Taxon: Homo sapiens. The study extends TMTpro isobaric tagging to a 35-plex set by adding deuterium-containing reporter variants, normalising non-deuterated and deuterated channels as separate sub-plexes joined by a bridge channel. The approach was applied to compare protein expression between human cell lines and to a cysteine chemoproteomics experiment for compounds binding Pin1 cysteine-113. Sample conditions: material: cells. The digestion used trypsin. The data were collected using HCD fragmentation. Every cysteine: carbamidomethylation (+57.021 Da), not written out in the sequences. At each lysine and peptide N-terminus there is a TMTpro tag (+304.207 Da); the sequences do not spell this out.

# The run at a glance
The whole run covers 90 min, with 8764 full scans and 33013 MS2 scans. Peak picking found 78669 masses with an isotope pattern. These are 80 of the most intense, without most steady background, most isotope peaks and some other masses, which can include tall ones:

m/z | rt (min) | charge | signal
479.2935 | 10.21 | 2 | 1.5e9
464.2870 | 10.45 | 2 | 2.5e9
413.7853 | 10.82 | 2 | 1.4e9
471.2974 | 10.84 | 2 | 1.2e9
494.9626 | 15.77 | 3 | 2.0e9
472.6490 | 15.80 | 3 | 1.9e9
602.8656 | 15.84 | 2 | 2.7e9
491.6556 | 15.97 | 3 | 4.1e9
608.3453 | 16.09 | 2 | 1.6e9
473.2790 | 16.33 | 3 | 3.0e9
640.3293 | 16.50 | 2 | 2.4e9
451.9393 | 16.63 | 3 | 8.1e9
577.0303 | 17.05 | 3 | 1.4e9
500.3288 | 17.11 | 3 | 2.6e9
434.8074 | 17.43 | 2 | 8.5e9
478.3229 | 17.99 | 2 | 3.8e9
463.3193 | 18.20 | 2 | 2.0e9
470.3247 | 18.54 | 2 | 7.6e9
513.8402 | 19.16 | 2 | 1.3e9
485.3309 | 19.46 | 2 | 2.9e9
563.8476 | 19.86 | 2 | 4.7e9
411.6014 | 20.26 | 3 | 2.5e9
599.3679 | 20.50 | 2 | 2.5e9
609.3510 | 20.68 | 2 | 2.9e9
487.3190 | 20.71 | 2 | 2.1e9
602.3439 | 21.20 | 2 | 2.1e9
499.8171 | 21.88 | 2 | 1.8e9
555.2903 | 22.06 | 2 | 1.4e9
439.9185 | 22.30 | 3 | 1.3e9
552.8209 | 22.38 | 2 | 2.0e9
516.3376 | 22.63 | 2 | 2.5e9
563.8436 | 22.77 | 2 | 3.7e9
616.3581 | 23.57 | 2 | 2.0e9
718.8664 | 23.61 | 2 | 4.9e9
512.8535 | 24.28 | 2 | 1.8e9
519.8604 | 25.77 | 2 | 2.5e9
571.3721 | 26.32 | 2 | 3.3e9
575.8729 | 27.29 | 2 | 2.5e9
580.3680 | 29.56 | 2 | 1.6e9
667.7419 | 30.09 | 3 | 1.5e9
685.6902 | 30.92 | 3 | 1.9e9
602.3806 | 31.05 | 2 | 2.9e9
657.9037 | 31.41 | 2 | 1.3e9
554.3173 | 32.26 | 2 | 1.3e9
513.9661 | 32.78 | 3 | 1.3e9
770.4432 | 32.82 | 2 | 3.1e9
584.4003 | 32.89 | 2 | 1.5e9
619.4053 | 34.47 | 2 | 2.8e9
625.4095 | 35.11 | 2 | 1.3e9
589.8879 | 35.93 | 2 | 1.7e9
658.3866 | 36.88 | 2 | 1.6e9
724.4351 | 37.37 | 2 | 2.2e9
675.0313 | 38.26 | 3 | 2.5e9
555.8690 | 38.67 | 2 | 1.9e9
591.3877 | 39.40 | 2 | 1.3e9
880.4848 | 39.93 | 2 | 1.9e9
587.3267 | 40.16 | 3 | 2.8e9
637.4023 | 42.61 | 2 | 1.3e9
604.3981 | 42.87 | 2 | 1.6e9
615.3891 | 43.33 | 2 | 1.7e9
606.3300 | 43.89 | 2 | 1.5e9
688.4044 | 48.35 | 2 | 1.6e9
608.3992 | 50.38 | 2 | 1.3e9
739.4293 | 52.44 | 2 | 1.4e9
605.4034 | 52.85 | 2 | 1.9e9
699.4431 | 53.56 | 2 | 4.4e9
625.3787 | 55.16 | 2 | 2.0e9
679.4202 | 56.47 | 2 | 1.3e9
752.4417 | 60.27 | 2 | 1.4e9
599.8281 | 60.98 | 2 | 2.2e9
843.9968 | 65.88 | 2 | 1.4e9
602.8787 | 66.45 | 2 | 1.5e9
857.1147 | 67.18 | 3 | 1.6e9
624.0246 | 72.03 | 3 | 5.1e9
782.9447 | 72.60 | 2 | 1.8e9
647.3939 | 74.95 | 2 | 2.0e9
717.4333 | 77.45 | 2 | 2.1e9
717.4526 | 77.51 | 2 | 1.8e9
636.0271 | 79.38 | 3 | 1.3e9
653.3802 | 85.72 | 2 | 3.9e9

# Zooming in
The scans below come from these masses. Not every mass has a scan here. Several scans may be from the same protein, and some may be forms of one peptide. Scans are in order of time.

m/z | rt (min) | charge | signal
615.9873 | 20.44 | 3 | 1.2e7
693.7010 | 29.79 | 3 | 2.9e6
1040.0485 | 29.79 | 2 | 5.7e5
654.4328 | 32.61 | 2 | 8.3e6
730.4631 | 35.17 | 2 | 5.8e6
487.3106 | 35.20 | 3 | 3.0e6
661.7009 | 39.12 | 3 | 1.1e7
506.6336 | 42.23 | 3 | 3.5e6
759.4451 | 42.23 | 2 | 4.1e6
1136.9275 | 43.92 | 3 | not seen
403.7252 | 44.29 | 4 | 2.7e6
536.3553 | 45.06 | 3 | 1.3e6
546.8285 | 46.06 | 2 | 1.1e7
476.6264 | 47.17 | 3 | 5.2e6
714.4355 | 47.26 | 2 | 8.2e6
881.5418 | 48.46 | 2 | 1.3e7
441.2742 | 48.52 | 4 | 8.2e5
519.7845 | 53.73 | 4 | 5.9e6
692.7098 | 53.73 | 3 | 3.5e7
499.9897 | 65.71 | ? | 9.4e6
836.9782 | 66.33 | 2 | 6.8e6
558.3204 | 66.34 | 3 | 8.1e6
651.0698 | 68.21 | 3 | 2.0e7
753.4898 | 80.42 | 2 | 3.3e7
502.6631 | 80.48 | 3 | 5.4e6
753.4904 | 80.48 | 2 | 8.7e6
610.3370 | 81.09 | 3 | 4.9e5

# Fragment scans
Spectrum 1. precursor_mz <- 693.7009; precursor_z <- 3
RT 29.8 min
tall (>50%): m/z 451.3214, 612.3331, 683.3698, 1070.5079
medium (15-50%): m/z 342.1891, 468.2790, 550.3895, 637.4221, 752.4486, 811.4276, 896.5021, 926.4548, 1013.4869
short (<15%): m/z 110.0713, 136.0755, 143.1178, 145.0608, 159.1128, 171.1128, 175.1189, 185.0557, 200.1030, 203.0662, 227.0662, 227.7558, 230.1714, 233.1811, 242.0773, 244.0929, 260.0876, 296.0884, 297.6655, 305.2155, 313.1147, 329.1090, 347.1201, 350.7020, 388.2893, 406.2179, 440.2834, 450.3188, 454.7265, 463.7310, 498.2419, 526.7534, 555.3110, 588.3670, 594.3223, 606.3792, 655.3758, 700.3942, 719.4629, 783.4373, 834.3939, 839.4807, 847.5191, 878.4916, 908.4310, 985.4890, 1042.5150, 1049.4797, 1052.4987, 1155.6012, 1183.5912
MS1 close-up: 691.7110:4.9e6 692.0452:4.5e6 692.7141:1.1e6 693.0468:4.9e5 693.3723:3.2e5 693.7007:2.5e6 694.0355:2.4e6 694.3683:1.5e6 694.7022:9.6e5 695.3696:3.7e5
Assignment: YSGAQDSGIGSDSVK
Confidence in the match: 0.99
Protein: Intermembrane lipid transfer protein VPS13B (VPS13B, Q7Z7G8)
Peak annotations:
m/z 136.0755: immonium Y
m/z 143.1178: int GI-28
m/z 145.0608: int SG
m/z 171.1128: int GI
m/z 185.0557: int DS-18
m/z 200.1030: int AQ
m/z 203.0662: int DS
m/z 242.0773: int DSG-18
m/z 244.0929: int QD
m/z 260.0876: int DSG
m/z 305.2155: intact tag
m/z 347.1201: int GSDS
m/z 440.2834: a1
m/z 451.3214: y1
m/z 468.2790: b1
m/z 550.3895: y2
m/z 555.3110: b2
m/z 594.3223: b3-18
m/z 612.3331: b3
m/z 637.4221: y3
m/z 655.3758: a4
m/z 683.3698: b4
m/z 752.4486: y4
m/z 783.4373: a5
m/z 811.4276: b5
m/z 839.4807: y5
m/z 878.4916: y6-18
m/z 896.5021: y6
m/z 926.4548: b6
m/z 985.4890: a7
m/z 1013.4869: b7
m/z 1042.5150: a8
m/z 1052.4987: b8-18
m/z 1070.5079: b8
m/z 1155.6012: a9
m/z 1183.5912: b9

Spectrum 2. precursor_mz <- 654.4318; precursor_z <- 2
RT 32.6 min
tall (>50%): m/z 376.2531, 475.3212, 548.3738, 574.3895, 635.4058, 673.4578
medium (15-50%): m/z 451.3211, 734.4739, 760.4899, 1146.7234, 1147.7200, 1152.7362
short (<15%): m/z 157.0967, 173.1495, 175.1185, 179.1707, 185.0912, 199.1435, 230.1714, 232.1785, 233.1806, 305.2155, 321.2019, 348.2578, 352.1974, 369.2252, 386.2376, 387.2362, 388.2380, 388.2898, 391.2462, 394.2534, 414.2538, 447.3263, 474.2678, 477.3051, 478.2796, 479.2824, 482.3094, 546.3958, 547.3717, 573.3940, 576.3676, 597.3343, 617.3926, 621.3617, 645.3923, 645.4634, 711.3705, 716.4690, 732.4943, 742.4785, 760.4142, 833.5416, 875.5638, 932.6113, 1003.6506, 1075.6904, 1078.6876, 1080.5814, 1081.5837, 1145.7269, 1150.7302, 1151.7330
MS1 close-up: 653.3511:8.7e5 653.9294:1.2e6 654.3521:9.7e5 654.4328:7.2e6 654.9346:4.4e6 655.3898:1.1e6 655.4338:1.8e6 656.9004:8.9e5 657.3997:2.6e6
Assignment: AVVVSPK
Confidence in the match: 0.98
Protein: Cyclin-K (CCNK, O75909) (or a close relative)
Peak annotations:
m/z 157.0967: int SP-28
m/z 185.0912: int SP
m/z 199.1435: int VV
m/z 305.2155: intact tag
m/z 348.2578: a1
m/z 376.2531: b1
m/z 447.3263: a2
m/z 451.3211: y1
m/z 475.3212: b2
m/z 546.3958: a3
m/z 548.3738: y2
m/z 574.3895: b3
m/z 617.3926: y3-18
m/z 635.4058: y3
m/z 645.4634: a4
m/z 673.4578: b4
m/z 716.4690: y4-18
m/z 732.4943: a5
m/z 734.4739: y4
m/z 742.4785: b5-18
m/z 760.4899: b5
m/z 833.5416: y5
m/z 932.6113: y6

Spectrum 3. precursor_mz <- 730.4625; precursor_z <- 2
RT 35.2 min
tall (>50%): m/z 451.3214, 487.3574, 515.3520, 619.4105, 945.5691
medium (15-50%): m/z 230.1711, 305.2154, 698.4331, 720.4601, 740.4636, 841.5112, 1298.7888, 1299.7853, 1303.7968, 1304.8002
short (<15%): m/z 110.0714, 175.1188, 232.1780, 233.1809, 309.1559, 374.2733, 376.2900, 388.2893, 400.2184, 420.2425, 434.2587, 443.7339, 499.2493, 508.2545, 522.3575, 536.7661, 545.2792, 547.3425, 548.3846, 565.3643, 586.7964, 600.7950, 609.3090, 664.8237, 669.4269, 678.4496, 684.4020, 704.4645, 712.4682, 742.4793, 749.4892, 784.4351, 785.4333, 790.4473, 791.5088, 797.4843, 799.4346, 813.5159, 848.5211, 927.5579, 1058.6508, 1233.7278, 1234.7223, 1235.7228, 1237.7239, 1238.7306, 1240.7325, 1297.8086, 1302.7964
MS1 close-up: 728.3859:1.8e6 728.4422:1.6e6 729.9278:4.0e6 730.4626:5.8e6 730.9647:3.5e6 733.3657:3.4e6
Assignment: PLPGATPAK
Confidence in the match: 0.99
Protein: tRNA selenocysteine 1-associated protein 1 (TRNAU1AP, Q9NX07)
Peak annotations:
m/z 305.2154: intact tag
m/z 374.2733: a1
m/z 451.3214: y1
m/z 487.3574: a2
m/z 515.3520: b2
m/z 522.3575: y2
m/z 619.4105: y3
m/z 669.4269: b4
m/z 712.4682: a5
m/z 720.4601: y4
m/z 740.4636: b5
m/z 813.5159: a6
m/z 841.5112: b6
m/z 848.5211: y6
m/z 927.5579: y7-18
m/z 945.5691: y7
m/z 1058.6508: y8

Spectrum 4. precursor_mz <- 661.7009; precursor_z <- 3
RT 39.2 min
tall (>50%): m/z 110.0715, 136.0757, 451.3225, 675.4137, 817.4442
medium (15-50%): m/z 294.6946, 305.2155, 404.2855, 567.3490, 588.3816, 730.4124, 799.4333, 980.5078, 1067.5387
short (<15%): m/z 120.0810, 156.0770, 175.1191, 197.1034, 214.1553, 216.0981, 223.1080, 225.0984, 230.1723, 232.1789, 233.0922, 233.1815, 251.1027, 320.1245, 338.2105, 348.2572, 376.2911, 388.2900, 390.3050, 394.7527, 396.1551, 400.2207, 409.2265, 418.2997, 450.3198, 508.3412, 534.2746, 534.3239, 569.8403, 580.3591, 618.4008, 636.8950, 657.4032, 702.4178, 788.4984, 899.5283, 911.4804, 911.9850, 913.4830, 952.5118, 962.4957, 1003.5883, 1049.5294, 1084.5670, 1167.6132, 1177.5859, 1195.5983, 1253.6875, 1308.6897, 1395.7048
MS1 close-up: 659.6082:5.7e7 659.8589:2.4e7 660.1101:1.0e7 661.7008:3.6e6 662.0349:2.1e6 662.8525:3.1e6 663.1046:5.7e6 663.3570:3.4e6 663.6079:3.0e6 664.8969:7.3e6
Assignment: VYYSYSQISHK
Confidence in the match: 0.99
Protein: Tuftelin-interacting protein 11 (TFIP11, Q9UBB9)
Peak annotations:
m/z 110.0715: immonium H
m/z 136.0757: immonium Y
m/z 197.1034: int SH-28
m/z 216.0981: int SQ
m/z 223.1080: int YS-28
m/z 225.0984: int SH
m/z 233.0922: int YS-18
m/z 251.1027: int YS
m/z 294.6946: y2^2
m/z 305.2155: intact tag
m/z 338.2105: y3^2
m/z 376.2911: a1
m/z 394.7527: y4^2
m/z 404.2855: b1
m/z 451.3225: y1
m/z 567.3490: b2
m/z 588.3816: y2
m/z 657.4032: y3-18
m/z 675.4137: y3
m/z 702.4178: a3
m/z 730.4124: b3
m/z 788.4984: y4
m/z 799.4333: b4-18
m/z 817.4442: b4
m/z 899.5283: y5-17
m/z 952.5118: a5
m/z 962.4957: b5-18
m/z 980.5078: b5
m/z 1003.5883: y6
m/z 1049.5294: b6-18
m/z 1067.5387: b6
m/z 1167.6132: a7
m/z 1177.5859: b7-18
m/z 1195.5983: b7
m/z 1253.6875: y8
m/z 1308.6897: b8
m/z 1395.7048: b9

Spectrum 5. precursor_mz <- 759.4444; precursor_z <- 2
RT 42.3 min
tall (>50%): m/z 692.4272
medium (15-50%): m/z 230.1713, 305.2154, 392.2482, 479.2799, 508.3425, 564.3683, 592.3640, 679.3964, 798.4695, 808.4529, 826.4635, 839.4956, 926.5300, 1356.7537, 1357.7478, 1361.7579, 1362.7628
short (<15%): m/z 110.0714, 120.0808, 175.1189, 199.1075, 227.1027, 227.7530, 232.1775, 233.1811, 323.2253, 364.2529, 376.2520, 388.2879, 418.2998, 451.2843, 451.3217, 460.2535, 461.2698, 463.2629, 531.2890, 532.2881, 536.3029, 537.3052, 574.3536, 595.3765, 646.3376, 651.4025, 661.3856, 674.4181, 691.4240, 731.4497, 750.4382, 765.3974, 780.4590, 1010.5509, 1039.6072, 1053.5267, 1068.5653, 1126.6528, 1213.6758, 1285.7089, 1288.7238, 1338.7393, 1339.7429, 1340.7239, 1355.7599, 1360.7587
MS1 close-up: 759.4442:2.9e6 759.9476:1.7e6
Assignment: SSISFPSGK
Confidence in the match: 0.99
Protein: Intermembrane lipid transfer protein VPS13B (VPS13B, Q7Z7G8)
Peak annotations:
m/z 120.0808: immonium F
m/z 305.2154: intact tag
m/z 364.2529: a1
m/z 392.2482: b1
m/z 451.2843: a2
m/z 451.3217: y1
m/z 461.2698: b2-18
m/z 479.2799: b2
m/z 508.3425: y2
m/z 564.3683: a3
m/z 574.3536: b3-18
m/z 592.3640: b3
m/z 595.3765: y3
m/z 651.4025: a4
m/z 661.3856: b4-18
m/z 674.4181: y4-18
m/z 679.3964: b4
m/z 692.4272: y4
m/z 750.4382: precursor-18^2
m/z 798.4695: a5
m/z 808.4529: b5-18
m/z 826.4635: b5
m/z 839.4956: y5
m/z 926.5300: y6
m/z 1010.5509: b7
m/z 1039.6072: y7
m/z 1126.6528: y8

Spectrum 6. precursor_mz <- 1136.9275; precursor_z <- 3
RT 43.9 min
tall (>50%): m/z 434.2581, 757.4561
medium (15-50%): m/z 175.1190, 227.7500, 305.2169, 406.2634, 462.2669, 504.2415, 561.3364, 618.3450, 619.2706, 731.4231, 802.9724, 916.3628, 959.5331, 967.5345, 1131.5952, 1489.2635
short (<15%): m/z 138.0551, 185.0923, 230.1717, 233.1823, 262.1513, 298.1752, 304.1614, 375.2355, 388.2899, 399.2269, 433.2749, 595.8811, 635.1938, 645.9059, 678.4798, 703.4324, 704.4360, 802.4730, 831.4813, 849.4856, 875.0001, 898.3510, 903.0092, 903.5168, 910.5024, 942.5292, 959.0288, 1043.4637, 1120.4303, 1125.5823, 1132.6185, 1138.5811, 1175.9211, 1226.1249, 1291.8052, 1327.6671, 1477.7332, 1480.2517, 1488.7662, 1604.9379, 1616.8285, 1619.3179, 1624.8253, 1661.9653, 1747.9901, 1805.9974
Assignment: EPSITQGNTEDQGSGPSETKPVVSISR
Confidence in the match: 0.99
Protein: Conserved oligomeric Golgi complex subunit 2 (COG2, Q14746)
Peak annotations:
m/z 175.1190: y1
m/z 185.0923: int PS
m/z 262.1513: y2
m/z 298.1752: int PSI
m/z 305.2169: intact tag
m/z 375.2355: y3
m/z 399.2269: int PSIT
m/z 406.2634: a1
m/z 434.2581: b1
m/z 462.2669: y4
m/z 561.3364: y5
m/z 618.3450: b3
m/z 645.9059: y9^2
m/z 703.4324: a4
m/z 731.4231: b4
m/z 757.4561: y7
m/z 802.4730: y12^2
m/z 903.0092: y15^2
m/z 903.5168: y15^2+i
m/z 942.5292: b6-18
m/z 1131.5952: b8
m/z 1747.9901: y14

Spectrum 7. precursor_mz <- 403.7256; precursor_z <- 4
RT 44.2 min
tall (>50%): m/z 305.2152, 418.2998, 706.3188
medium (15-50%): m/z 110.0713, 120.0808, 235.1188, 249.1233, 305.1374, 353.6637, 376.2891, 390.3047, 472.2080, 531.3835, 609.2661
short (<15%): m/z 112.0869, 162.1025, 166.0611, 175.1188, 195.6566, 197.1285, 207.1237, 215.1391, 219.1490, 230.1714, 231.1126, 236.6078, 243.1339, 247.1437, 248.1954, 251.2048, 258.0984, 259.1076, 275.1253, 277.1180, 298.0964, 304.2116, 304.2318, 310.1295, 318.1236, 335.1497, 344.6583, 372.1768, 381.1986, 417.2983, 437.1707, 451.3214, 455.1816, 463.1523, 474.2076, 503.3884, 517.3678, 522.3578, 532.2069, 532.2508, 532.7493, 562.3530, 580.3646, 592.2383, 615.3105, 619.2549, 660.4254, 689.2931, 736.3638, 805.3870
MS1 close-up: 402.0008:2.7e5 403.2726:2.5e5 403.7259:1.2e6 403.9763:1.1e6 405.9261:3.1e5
Assignment: LLEFVPHHCR
Confidence in the match: 0.99
Protein: Conserved oligomeric Golgi complex subunit 2 (COG2, Q14746)
Peak annotations:
m/z 110.0713: immonium H
m/z 112.0869: immonium R-17
m/z 120.0808: immonium F
m/z 175.1188: y1
m/z 197.1285: int VP
m/z 207.1237: int PH-28
m/z 215.1391: int LE-28
m/z 219.1490: int FV-28
m/z 235.1188: int PH
m/z 236.6078: y3^2
m/z 243.1339: int LE
m/z 247.1437: int FV
m/z 249.1233: int EF-28
m/z 259.1076: int EF-18
m/z 275.1253: int HH
m/z 277.1180: int EF
m/z 298.0964: int HC
m/z 305.1374: y4^2
m/z 305.2152: intact tag
m/z 318.1236: y2-17
m/z 335.1497: y2
m/z 353.6637: y5^2
m/z 372.1768: int PHH
m/z 390.3047: a1
m/z 418.2998: b1
m/z 455.1816: y3-17
m/z 472.2080: y3
m/z 503.3884: a2
m/z 531.3835: b2
m/z 532.2069: int PHHC
m/z 532.2508: y8-18^2
m/z 532.7493: y8-18^2+i
m/z 592.2383: y4-17
m/z 609.2661: y4
m/z 660.4254: b3
m/z 689.2931: y5-17
m/z 706.3188: y5
m/z 805.3870: y6

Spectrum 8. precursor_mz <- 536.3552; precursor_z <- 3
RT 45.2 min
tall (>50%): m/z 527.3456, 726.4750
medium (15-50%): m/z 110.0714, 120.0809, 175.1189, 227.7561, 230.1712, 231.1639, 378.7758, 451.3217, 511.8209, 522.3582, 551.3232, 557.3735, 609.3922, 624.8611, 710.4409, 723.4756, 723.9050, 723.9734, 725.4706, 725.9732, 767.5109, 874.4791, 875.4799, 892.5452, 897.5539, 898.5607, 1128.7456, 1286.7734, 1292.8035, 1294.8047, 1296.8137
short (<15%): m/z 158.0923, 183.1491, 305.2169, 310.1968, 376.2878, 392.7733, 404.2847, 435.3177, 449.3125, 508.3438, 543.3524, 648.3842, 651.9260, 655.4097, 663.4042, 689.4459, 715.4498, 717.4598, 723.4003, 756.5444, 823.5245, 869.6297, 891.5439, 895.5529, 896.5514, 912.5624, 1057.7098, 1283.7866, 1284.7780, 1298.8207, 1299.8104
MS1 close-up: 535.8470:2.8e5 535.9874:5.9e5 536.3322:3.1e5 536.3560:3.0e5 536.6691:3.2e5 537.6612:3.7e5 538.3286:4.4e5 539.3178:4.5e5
Assignment: RIPIITSAK
Confidence in the match: 0.99
Protein: Microfibrillar-associated protein 3-like (MFAP3L, O75121) (or a close relative)
Peak annotations:
m/z 231.1639: b1^2
m/z 305.2169: intact tag
m/z 392.7733: b4^2
m/z 449.3125: b5^2
m/z 451.3217: y1
m/z 522.3582: y2
m/z 543.3524: b7^2
m/z 557.3735: b2-17
m/z 609.3922: y3
m/z 710.4409: y4
m/z 767.5109: b4-17
m/z 823.5245: y5
m/z 1128.7456: y8-18

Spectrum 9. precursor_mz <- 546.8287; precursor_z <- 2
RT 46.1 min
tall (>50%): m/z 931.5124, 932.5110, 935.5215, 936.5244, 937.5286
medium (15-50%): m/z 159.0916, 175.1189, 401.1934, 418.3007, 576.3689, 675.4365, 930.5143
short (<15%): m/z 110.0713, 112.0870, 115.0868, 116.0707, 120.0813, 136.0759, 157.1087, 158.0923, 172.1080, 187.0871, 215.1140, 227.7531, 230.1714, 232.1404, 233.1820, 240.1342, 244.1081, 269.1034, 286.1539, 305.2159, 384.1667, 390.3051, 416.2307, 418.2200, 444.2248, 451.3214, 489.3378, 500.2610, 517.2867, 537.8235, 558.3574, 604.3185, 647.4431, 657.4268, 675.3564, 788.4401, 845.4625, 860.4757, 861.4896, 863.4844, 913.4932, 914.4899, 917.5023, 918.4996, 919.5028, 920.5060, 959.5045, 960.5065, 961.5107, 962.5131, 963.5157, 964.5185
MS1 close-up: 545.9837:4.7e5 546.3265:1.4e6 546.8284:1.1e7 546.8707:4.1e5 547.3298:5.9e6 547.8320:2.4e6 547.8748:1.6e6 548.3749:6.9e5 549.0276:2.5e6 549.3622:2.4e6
Assignment: LASVWGR
Confidence in the match: 0.99
Protein: U7 snRNA-associated Sm-like protein LSm11 (LSM11, P83369)
Peak annotations:
m/z 112.0870: immonium R-17
m/z 157.1087: y1-18
m/z 158.0923: y1-17
m/z 159.0916: immonium W
m/z 175.1189: y1
m/z 215.1140: y2-17
m/z 232.1404: y2
m/z 305.2159: intact tag
m/z 390.3051: a1
m/z 401.1934: y3-17
m/z 418.2200: y3
m/z 418.3007: b1
m/z 444.2248: int ASVW
m/z 489.3378: b2
m/z 500.2610: y4-17
m/z 517.2867: y4
m/z 537.8235: precursor-18^2
m/z 558.3574: b3-18
m/z 576.3689: b3
m/z 604.3185: y5
m/z 647.4431: a4
m/z 657.4268: b4-18
m/z 675.3564: y6
m/z 675.4365: b4

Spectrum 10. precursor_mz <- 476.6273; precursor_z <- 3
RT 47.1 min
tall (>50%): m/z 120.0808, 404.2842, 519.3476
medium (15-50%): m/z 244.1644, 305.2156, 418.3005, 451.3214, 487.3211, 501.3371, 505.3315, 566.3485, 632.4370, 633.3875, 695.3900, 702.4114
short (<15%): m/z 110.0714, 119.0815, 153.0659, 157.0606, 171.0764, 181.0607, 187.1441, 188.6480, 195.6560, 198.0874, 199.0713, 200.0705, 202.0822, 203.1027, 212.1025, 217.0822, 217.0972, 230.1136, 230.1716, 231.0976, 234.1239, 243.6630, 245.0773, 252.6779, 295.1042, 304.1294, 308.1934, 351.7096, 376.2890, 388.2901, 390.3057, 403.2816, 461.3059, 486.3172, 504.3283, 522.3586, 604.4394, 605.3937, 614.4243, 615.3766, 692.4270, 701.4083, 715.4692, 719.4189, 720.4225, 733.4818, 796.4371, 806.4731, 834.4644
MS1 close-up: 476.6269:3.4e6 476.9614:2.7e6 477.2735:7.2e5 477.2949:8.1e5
Assignment: LTLTEDK
Confidence in the match: 0.99
Protein: POC1 centriolar protein homolog A (POC1A, Q8NBT0) (or a close relative)
Peak annotations:
m/z 305.2156: intact tag
m/z 390.3057: a1
m/z 418.3005: b1
m/z 451.3214: y1
m/z 501.3371: b2-18
m/z 519.3476: b2
m/z 566.3485: y2
m/z 604.4394: a3
m/z 614.4243: b3-18
m/z 632.4370: b3
m/z 695.3900: y3
m/z 715.4692: b4-18
m/z 733.4818: b4
m/z 796.4371: y4

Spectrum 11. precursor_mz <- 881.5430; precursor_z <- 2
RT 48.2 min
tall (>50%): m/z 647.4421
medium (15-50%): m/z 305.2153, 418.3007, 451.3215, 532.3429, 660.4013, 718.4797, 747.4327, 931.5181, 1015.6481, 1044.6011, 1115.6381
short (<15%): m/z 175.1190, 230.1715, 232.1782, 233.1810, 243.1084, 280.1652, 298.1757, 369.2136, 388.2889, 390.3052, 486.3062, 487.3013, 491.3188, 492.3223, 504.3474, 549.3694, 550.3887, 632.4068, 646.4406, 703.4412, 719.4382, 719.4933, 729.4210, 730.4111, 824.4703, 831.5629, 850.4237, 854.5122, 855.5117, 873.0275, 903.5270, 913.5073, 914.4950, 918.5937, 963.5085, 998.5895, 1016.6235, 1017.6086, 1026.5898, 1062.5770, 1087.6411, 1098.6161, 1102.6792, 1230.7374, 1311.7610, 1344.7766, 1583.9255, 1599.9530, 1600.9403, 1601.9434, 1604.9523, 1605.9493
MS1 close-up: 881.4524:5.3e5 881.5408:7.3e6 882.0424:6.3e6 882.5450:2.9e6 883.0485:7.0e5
Assignment: LNQSPSLAPVK
Confidence in the match: 0.99
Protein: Activity-dependent neuroprotector homeobox protein (ADNP, Q9H2P0)
Peak annotations:
m/z 243.1084: int NQ
m/z 280.1652: int PSL-18
m/z 298.1757: int PSL
m/z 305.2153: intact tag
m/z 369.2136: int PSLA
m/z 390.3052: a1
m/z 418.3007: b1
m/z 451.3215: y1
m/z 504.3474: a2
m/z 532.3429: b2
m/z 550.3887: y2
m/z 632.4068: a3
m/z 647.4421: y3
m/z 660.4013: b3
m/z 718.4797: y4
m/z 719.4382: a4
m/z 729.4210: b4-18
m/z 730.4111: b4-17
m/z 747.4327: b4
m/z 831.5629: y5
m/z 873.0275: precursor-17^2
m/z 903.5270: a6
m/z 913.5073: b6-18
m/z 914.4950: b6-17
m/z 918.5937: y6
m/z 931.5181: b6
m/z 1015.6481: y7
m/z 1026.5898: b7-18
m/z 1044.6011: b7
m/z 1087.6411: a8
m/z 1098.6161: b8-17
m/z 1102.6792: y8
m/z 1115.6381: b8
m/z 1230.7374: y9
m/z 1311.7610: b10
m/z 1344.7766: y10

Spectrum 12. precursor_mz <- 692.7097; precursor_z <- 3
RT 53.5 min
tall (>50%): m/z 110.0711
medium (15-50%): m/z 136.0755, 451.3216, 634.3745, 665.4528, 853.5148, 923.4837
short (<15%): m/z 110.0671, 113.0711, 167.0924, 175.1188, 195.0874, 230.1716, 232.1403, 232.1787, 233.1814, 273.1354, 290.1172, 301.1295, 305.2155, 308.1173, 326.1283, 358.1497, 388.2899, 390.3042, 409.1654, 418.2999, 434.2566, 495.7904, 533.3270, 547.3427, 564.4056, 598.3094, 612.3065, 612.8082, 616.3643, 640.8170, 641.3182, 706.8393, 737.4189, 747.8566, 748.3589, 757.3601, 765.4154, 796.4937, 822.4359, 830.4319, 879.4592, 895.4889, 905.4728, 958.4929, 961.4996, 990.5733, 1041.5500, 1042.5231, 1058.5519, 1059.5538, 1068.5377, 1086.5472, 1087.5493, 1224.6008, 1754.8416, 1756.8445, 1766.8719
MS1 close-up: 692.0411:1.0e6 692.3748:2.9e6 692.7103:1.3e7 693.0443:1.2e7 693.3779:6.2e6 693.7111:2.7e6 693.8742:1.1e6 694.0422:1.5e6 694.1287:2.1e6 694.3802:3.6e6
Assignment: IDTMGTYHGMTLK
Confidence in the match: 0.99
Protein: Parafibromin (CDC73, Q6P1J9)
Peak annotations:
m/z 110.0711: immonium H
m/z 136.0755: immonium Y
m/z 167.0924: int HG-28
m/z 195.0874: int HG
m/z 273.1354: int YH-28
m/z 290.1172: int TMG
m/z 301.1295: int YH
m/z 305.2155: intact tag
m/z 326.1283: int HGM
m/z 358.1497: int YHG
m/z 390.3042: a1
m/z 418.2999: b1
m/z 451.3216: y1
m/z 495.7904: y6^2
m/z 533.3270: b2
m/z 564.4056: y2
m/z 612.3065: b8^2
m/z 612.8082: b8^2+i
m/z 616.3643: b3-18
m/z 634.3745: b3
m/z 640.8170: b9^2
m/z 641.3182: b9^2+i
m/z 665.4528: y3
m/z 737.4189: a4
m/z 747.8566: b11-18^2
m/z 748.3589: b11-18^2+i
m/z 765.4154: b4
m/z 796.4937: y4
m/z 822.4359: b5
m/z 853.5148: y5
m/z 895.4889: a6
m/z 905.4728: b6-18
m/z 923.4837: b6
m/z 990.5733: y6
m/z 1058.5519: a7
m/z 1059.5538: a7+i
m/z 1068.5377: b7-18
m/z 1086.5472: b7
m/z 1087.5493: b7+i

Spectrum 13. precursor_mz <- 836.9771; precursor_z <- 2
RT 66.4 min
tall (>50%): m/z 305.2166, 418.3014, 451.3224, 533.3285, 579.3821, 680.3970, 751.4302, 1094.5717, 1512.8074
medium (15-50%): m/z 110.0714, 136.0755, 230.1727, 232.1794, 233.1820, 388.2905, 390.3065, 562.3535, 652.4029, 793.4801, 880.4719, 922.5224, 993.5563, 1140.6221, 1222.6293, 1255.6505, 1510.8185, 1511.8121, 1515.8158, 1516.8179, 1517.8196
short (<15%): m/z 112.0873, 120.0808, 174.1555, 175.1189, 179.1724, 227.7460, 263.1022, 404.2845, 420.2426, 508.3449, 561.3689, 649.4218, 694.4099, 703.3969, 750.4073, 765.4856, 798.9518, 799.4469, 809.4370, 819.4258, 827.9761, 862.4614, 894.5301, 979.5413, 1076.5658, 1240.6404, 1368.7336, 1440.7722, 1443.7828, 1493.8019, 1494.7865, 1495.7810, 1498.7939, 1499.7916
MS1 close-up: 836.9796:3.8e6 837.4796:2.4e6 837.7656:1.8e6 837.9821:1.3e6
Assignment: LDFLEGDQK
Confidence in the match: 0.99
Protein: Probable rRNA-processing protein EBP2 (EBNA1BP2, Q99848)
Peak annotations:
m/z 120.0808: immonium F
m/z 263.1022: int DF
m/z 305.2166: intact tag
m/z 390.3065: a1
m/z 418.3014: b1
m/z 451.3224: y1
m/z 533.3285: b2
m/z 561.3689: y2-18
m/z 562.3535: y2-17
m/z 579.3821: y2
m/z 652.4029: a3
m/z 680.3970: b3
m/z 694.4099: y3
m/z 751.4302: y4
m/z 765.4856: a4
m/z 793.4801: b4
m/z 827.9761: precursor-18^2
m/z 862.4614: y5-18
m/z 880.4719: y5
m/z 894.5301: a5
m/z 922.5224: b5
m/z 979.5413: b6
m/z 993.5563: y6
m/z 1076.5658: b7-18
m/z 1094.5717: b7
m/z 1140.6221: y7
m/z 1222.6293: b8
m/z 1255.6505: y8

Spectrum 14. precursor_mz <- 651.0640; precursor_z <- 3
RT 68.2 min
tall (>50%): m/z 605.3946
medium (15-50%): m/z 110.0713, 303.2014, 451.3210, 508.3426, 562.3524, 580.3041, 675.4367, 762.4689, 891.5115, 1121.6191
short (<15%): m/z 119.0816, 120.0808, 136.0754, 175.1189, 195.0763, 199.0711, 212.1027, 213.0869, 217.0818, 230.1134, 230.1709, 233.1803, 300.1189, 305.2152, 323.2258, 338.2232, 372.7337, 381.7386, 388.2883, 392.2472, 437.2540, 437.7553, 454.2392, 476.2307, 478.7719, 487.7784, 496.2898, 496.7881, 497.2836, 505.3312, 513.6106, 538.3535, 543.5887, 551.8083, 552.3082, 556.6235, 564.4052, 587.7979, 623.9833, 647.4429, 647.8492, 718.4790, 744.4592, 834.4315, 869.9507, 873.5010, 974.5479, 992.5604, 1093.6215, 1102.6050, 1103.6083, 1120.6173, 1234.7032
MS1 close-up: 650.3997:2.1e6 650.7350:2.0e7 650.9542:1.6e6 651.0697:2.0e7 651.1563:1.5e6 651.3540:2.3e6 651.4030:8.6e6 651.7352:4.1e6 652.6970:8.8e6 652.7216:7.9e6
Assignment: SLGLSETQIIPGK
Confidence in the match: 0.99
Protein: Intermembrane lipid transfer protein VPS13B (VPS13B, Q7Z7G8)
Peak annotations:
m/z 199.0711: int SE-18
m/z 212.1027: int TQ-18
m/z 217.0818: int SE
m/z 230.1134: int TQ
m/z 303.2014: y3^2
m/z 305.2152: intact tag
m/z 392.2472: b1
m/z 451.3210: y1
m/z 505.3312: b2
m/z 508.3426: y2
m/z 562.3524: b3
m/z 605.3946: y3
m/z 647.4429: a4
m/z 675.4367: b4
m/z 718.4790: y4
m/z 744.4592: b5-18
m/z 762.4689: b5
m/z 873.5010: b6-18
m/z 891.5115: b6
m/z 974.5479: b7-18
m/z 992.5604: b7
m/z 1102.6050: b8-18
m/z 1103.6083: b8-18+i
m/z 1120.6173: b8
m/z 1121.6191: b8+i

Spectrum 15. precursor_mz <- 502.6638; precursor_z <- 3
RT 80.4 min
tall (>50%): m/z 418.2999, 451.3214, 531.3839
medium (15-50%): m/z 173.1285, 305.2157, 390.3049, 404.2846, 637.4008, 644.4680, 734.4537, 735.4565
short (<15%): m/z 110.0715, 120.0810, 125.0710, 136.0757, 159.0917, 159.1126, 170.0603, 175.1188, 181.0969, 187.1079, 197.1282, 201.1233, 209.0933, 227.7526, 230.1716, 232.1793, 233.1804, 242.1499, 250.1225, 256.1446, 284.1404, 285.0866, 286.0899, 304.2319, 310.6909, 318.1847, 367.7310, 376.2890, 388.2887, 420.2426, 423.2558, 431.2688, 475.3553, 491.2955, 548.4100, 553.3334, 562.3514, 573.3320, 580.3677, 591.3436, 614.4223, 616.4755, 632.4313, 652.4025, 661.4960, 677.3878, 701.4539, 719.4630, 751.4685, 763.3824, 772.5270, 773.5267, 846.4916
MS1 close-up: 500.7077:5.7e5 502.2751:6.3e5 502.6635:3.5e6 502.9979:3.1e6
Assignment: LILQPWK
Confidence in the match: 0.98
Protein: Tuftelin-interacting protein 11 (TFIP11, Q9UBB9)
Peak annotations:
m/z 159.0917: immonium W
m/z 242.1499: int LQ
m/z 256.1446: int PW-28
m/z 284.1404: int PW
m/z 305.2157: intact tag
m/z 310.6909: y2-17^2
m/z 367.7310: y3^2
m/z 390.3049: a1
m/z 418.2999: b1
m/z 451.3214: y1
m/z 531.3839: b2
m/z 616.4755: a3
m/z 637.4008: y2
m/z 644.4680: b3
m/z 734.4537: y3
m/z 772.5270: b4

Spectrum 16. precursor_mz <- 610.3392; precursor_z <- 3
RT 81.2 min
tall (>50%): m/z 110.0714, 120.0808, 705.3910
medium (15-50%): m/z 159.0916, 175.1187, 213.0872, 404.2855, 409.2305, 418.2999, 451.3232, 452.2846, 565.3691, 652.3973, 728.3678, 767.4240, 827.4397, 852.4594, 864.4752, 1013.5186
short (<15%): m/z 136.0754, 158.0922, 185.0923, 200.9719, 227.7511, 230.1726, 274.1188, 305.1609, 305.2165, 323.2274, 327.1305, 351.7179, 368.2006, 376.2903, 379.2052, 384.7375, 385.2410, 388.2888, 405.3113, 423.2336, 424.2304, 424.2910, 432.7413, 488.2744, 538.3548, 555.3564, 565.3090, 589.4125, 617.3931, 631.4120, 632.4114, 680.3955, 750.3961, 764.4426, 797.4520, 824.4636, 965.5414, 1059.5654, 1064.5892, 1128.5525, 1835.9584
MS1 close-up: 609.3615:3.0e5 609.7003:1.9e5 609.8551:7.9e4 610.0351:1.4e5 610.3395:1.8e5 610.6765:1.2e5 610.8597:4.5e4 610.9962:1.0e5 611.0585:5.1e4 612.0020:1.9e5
Assignment: VWDFIPDNSK
Confidence in the match: 0.99
Protein: Metalloprotease TIKI1 (TRABD2A, Q86V40) (or a close relative)
Peak annotations:
m/z 120.0808: immonium F
m/z 159.0916: immonium W
m/z 185.0923: int PD-28
m/z 213.0872: int PD
m/z 305.2165: intact tag
m/z 327.1305: int PDN
m/z 376.2903: a1
m/z 404.2855: b1
m/z 424.2304: y5-17^2
m/z 432.7413: y5^2
m/z 451.3232: y1
m/z 538.3548: y2
m/z 652.3973: y3
m/z 705.3910: b3
m/z 750.3961: y4-17
m/z 767.4240: y4
m/z 824.4636: a4
m/z 852.4594: b4
m/z 864.4752: y5
m/z 965.5414: b5
Likely co-fragmented peptide: FIHDWVYSGVFR, 3+, precursor 610.66. Ions: y1 175.1187, y5 565.3090, b2 565.3691, y7 827.4397, y8 1013.5186, y9 1128.5525

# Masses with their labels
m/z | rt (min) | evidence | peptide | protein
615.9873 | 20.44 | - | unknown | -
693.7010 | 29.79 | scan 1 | YSGAQDSGIGSDSVK | VPS13B
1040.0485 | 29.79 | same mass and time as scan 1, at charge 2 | YSGAQDSGIGSDSVK | VPS13B
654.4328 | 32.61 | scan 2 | AVVVSPK | CCNK (or a close relative)
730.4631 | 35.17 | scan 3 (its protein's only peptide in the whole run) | PLPGATPAK | TRNAU1AP (rests on one peptide)
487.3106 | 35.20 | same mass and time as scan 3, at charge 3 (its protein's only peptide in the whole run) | PLPGATPAK | TRNAU1AP (rests on one peptide)
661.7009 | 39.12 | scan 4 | VYYSYSQISHK | TFIP11
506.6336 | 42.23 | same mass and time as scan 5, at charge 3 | SSISFPSGK | VPS13B
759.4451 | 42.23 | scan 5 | SSISFPSGK | VPS13B
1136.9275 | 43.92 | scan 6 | EPSITQGNTEDQGSGPSETKPVVSISR | COG2
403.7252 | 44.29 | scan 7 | LLEFVPHHCR | COG2
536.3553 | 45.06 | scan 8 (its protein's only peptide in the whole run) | RIPIITSAK | MFAP3L (or a close relative) (rests on one peptide)
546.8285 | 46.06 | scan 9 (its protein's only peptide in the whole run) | LASVWGR | LSM11 (rests on one peptide)
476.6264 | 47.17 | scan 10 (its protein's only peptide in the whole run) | LTLTEDK | POC1A (or a close relative) (rests on one peptide)
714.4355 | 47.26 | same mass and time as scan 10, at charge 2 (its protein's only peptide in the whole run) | LTLTEDK | POC1A (or a close relative) (rests on one peptide)
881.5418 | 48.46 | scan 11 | LNQSPSLAPVK | ADNP
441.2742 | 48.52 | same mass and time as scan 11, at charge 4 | LNQSPSLAPVK | ADNP
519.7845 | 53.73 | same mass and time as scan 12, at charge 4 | IDTMGTYHGMTLK | CDC73
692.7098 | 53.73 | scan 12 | IDTMGTYHGMTLK | CDC73
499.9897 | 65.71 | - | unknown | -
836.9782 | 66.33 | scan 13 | LDFLEGDQK | EBNA1BP2
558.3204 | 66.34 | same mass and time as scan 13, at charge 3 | LDFLEGDQK | EBNA1BP2
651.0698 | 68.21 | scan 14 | SLGLSETQIIPGK | VPS13B
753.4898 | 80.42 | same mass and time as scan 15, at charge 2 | LILQPWK | TFIP11
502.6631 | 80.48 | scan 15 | LILQPWK | TFIP11
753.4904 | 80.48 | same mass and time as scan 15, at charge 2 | LILQPWK | TFIP11
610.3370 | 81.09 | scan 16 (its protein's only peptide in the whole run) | VWDFIPDNSK | TRABD2A (or a close relative) (rests on one peptide)

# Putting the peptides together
- Scans 1, 5 and 14: 3 peptides of Intermembrane lipid transfer protein VPS13B (VPS13B, Q7Z7G8). These scans cover residues 1788-1802, 1903-1911 and 2865-2877 of its 4022 residues.
- Scans 4 and 15: 2 peptides of Tuftelin-interacting protein 11 (TFIP11, Q9UBB9). These scans cover residues 278-288 and 590-596 of its 837 residues.
- Scans 6 and 7: 2 peptides of Conserved oligomeric Golgi complex subunit 2 (COG2, Q14746). These scans cover residues 279-288 and 484-510 of its 738 residues.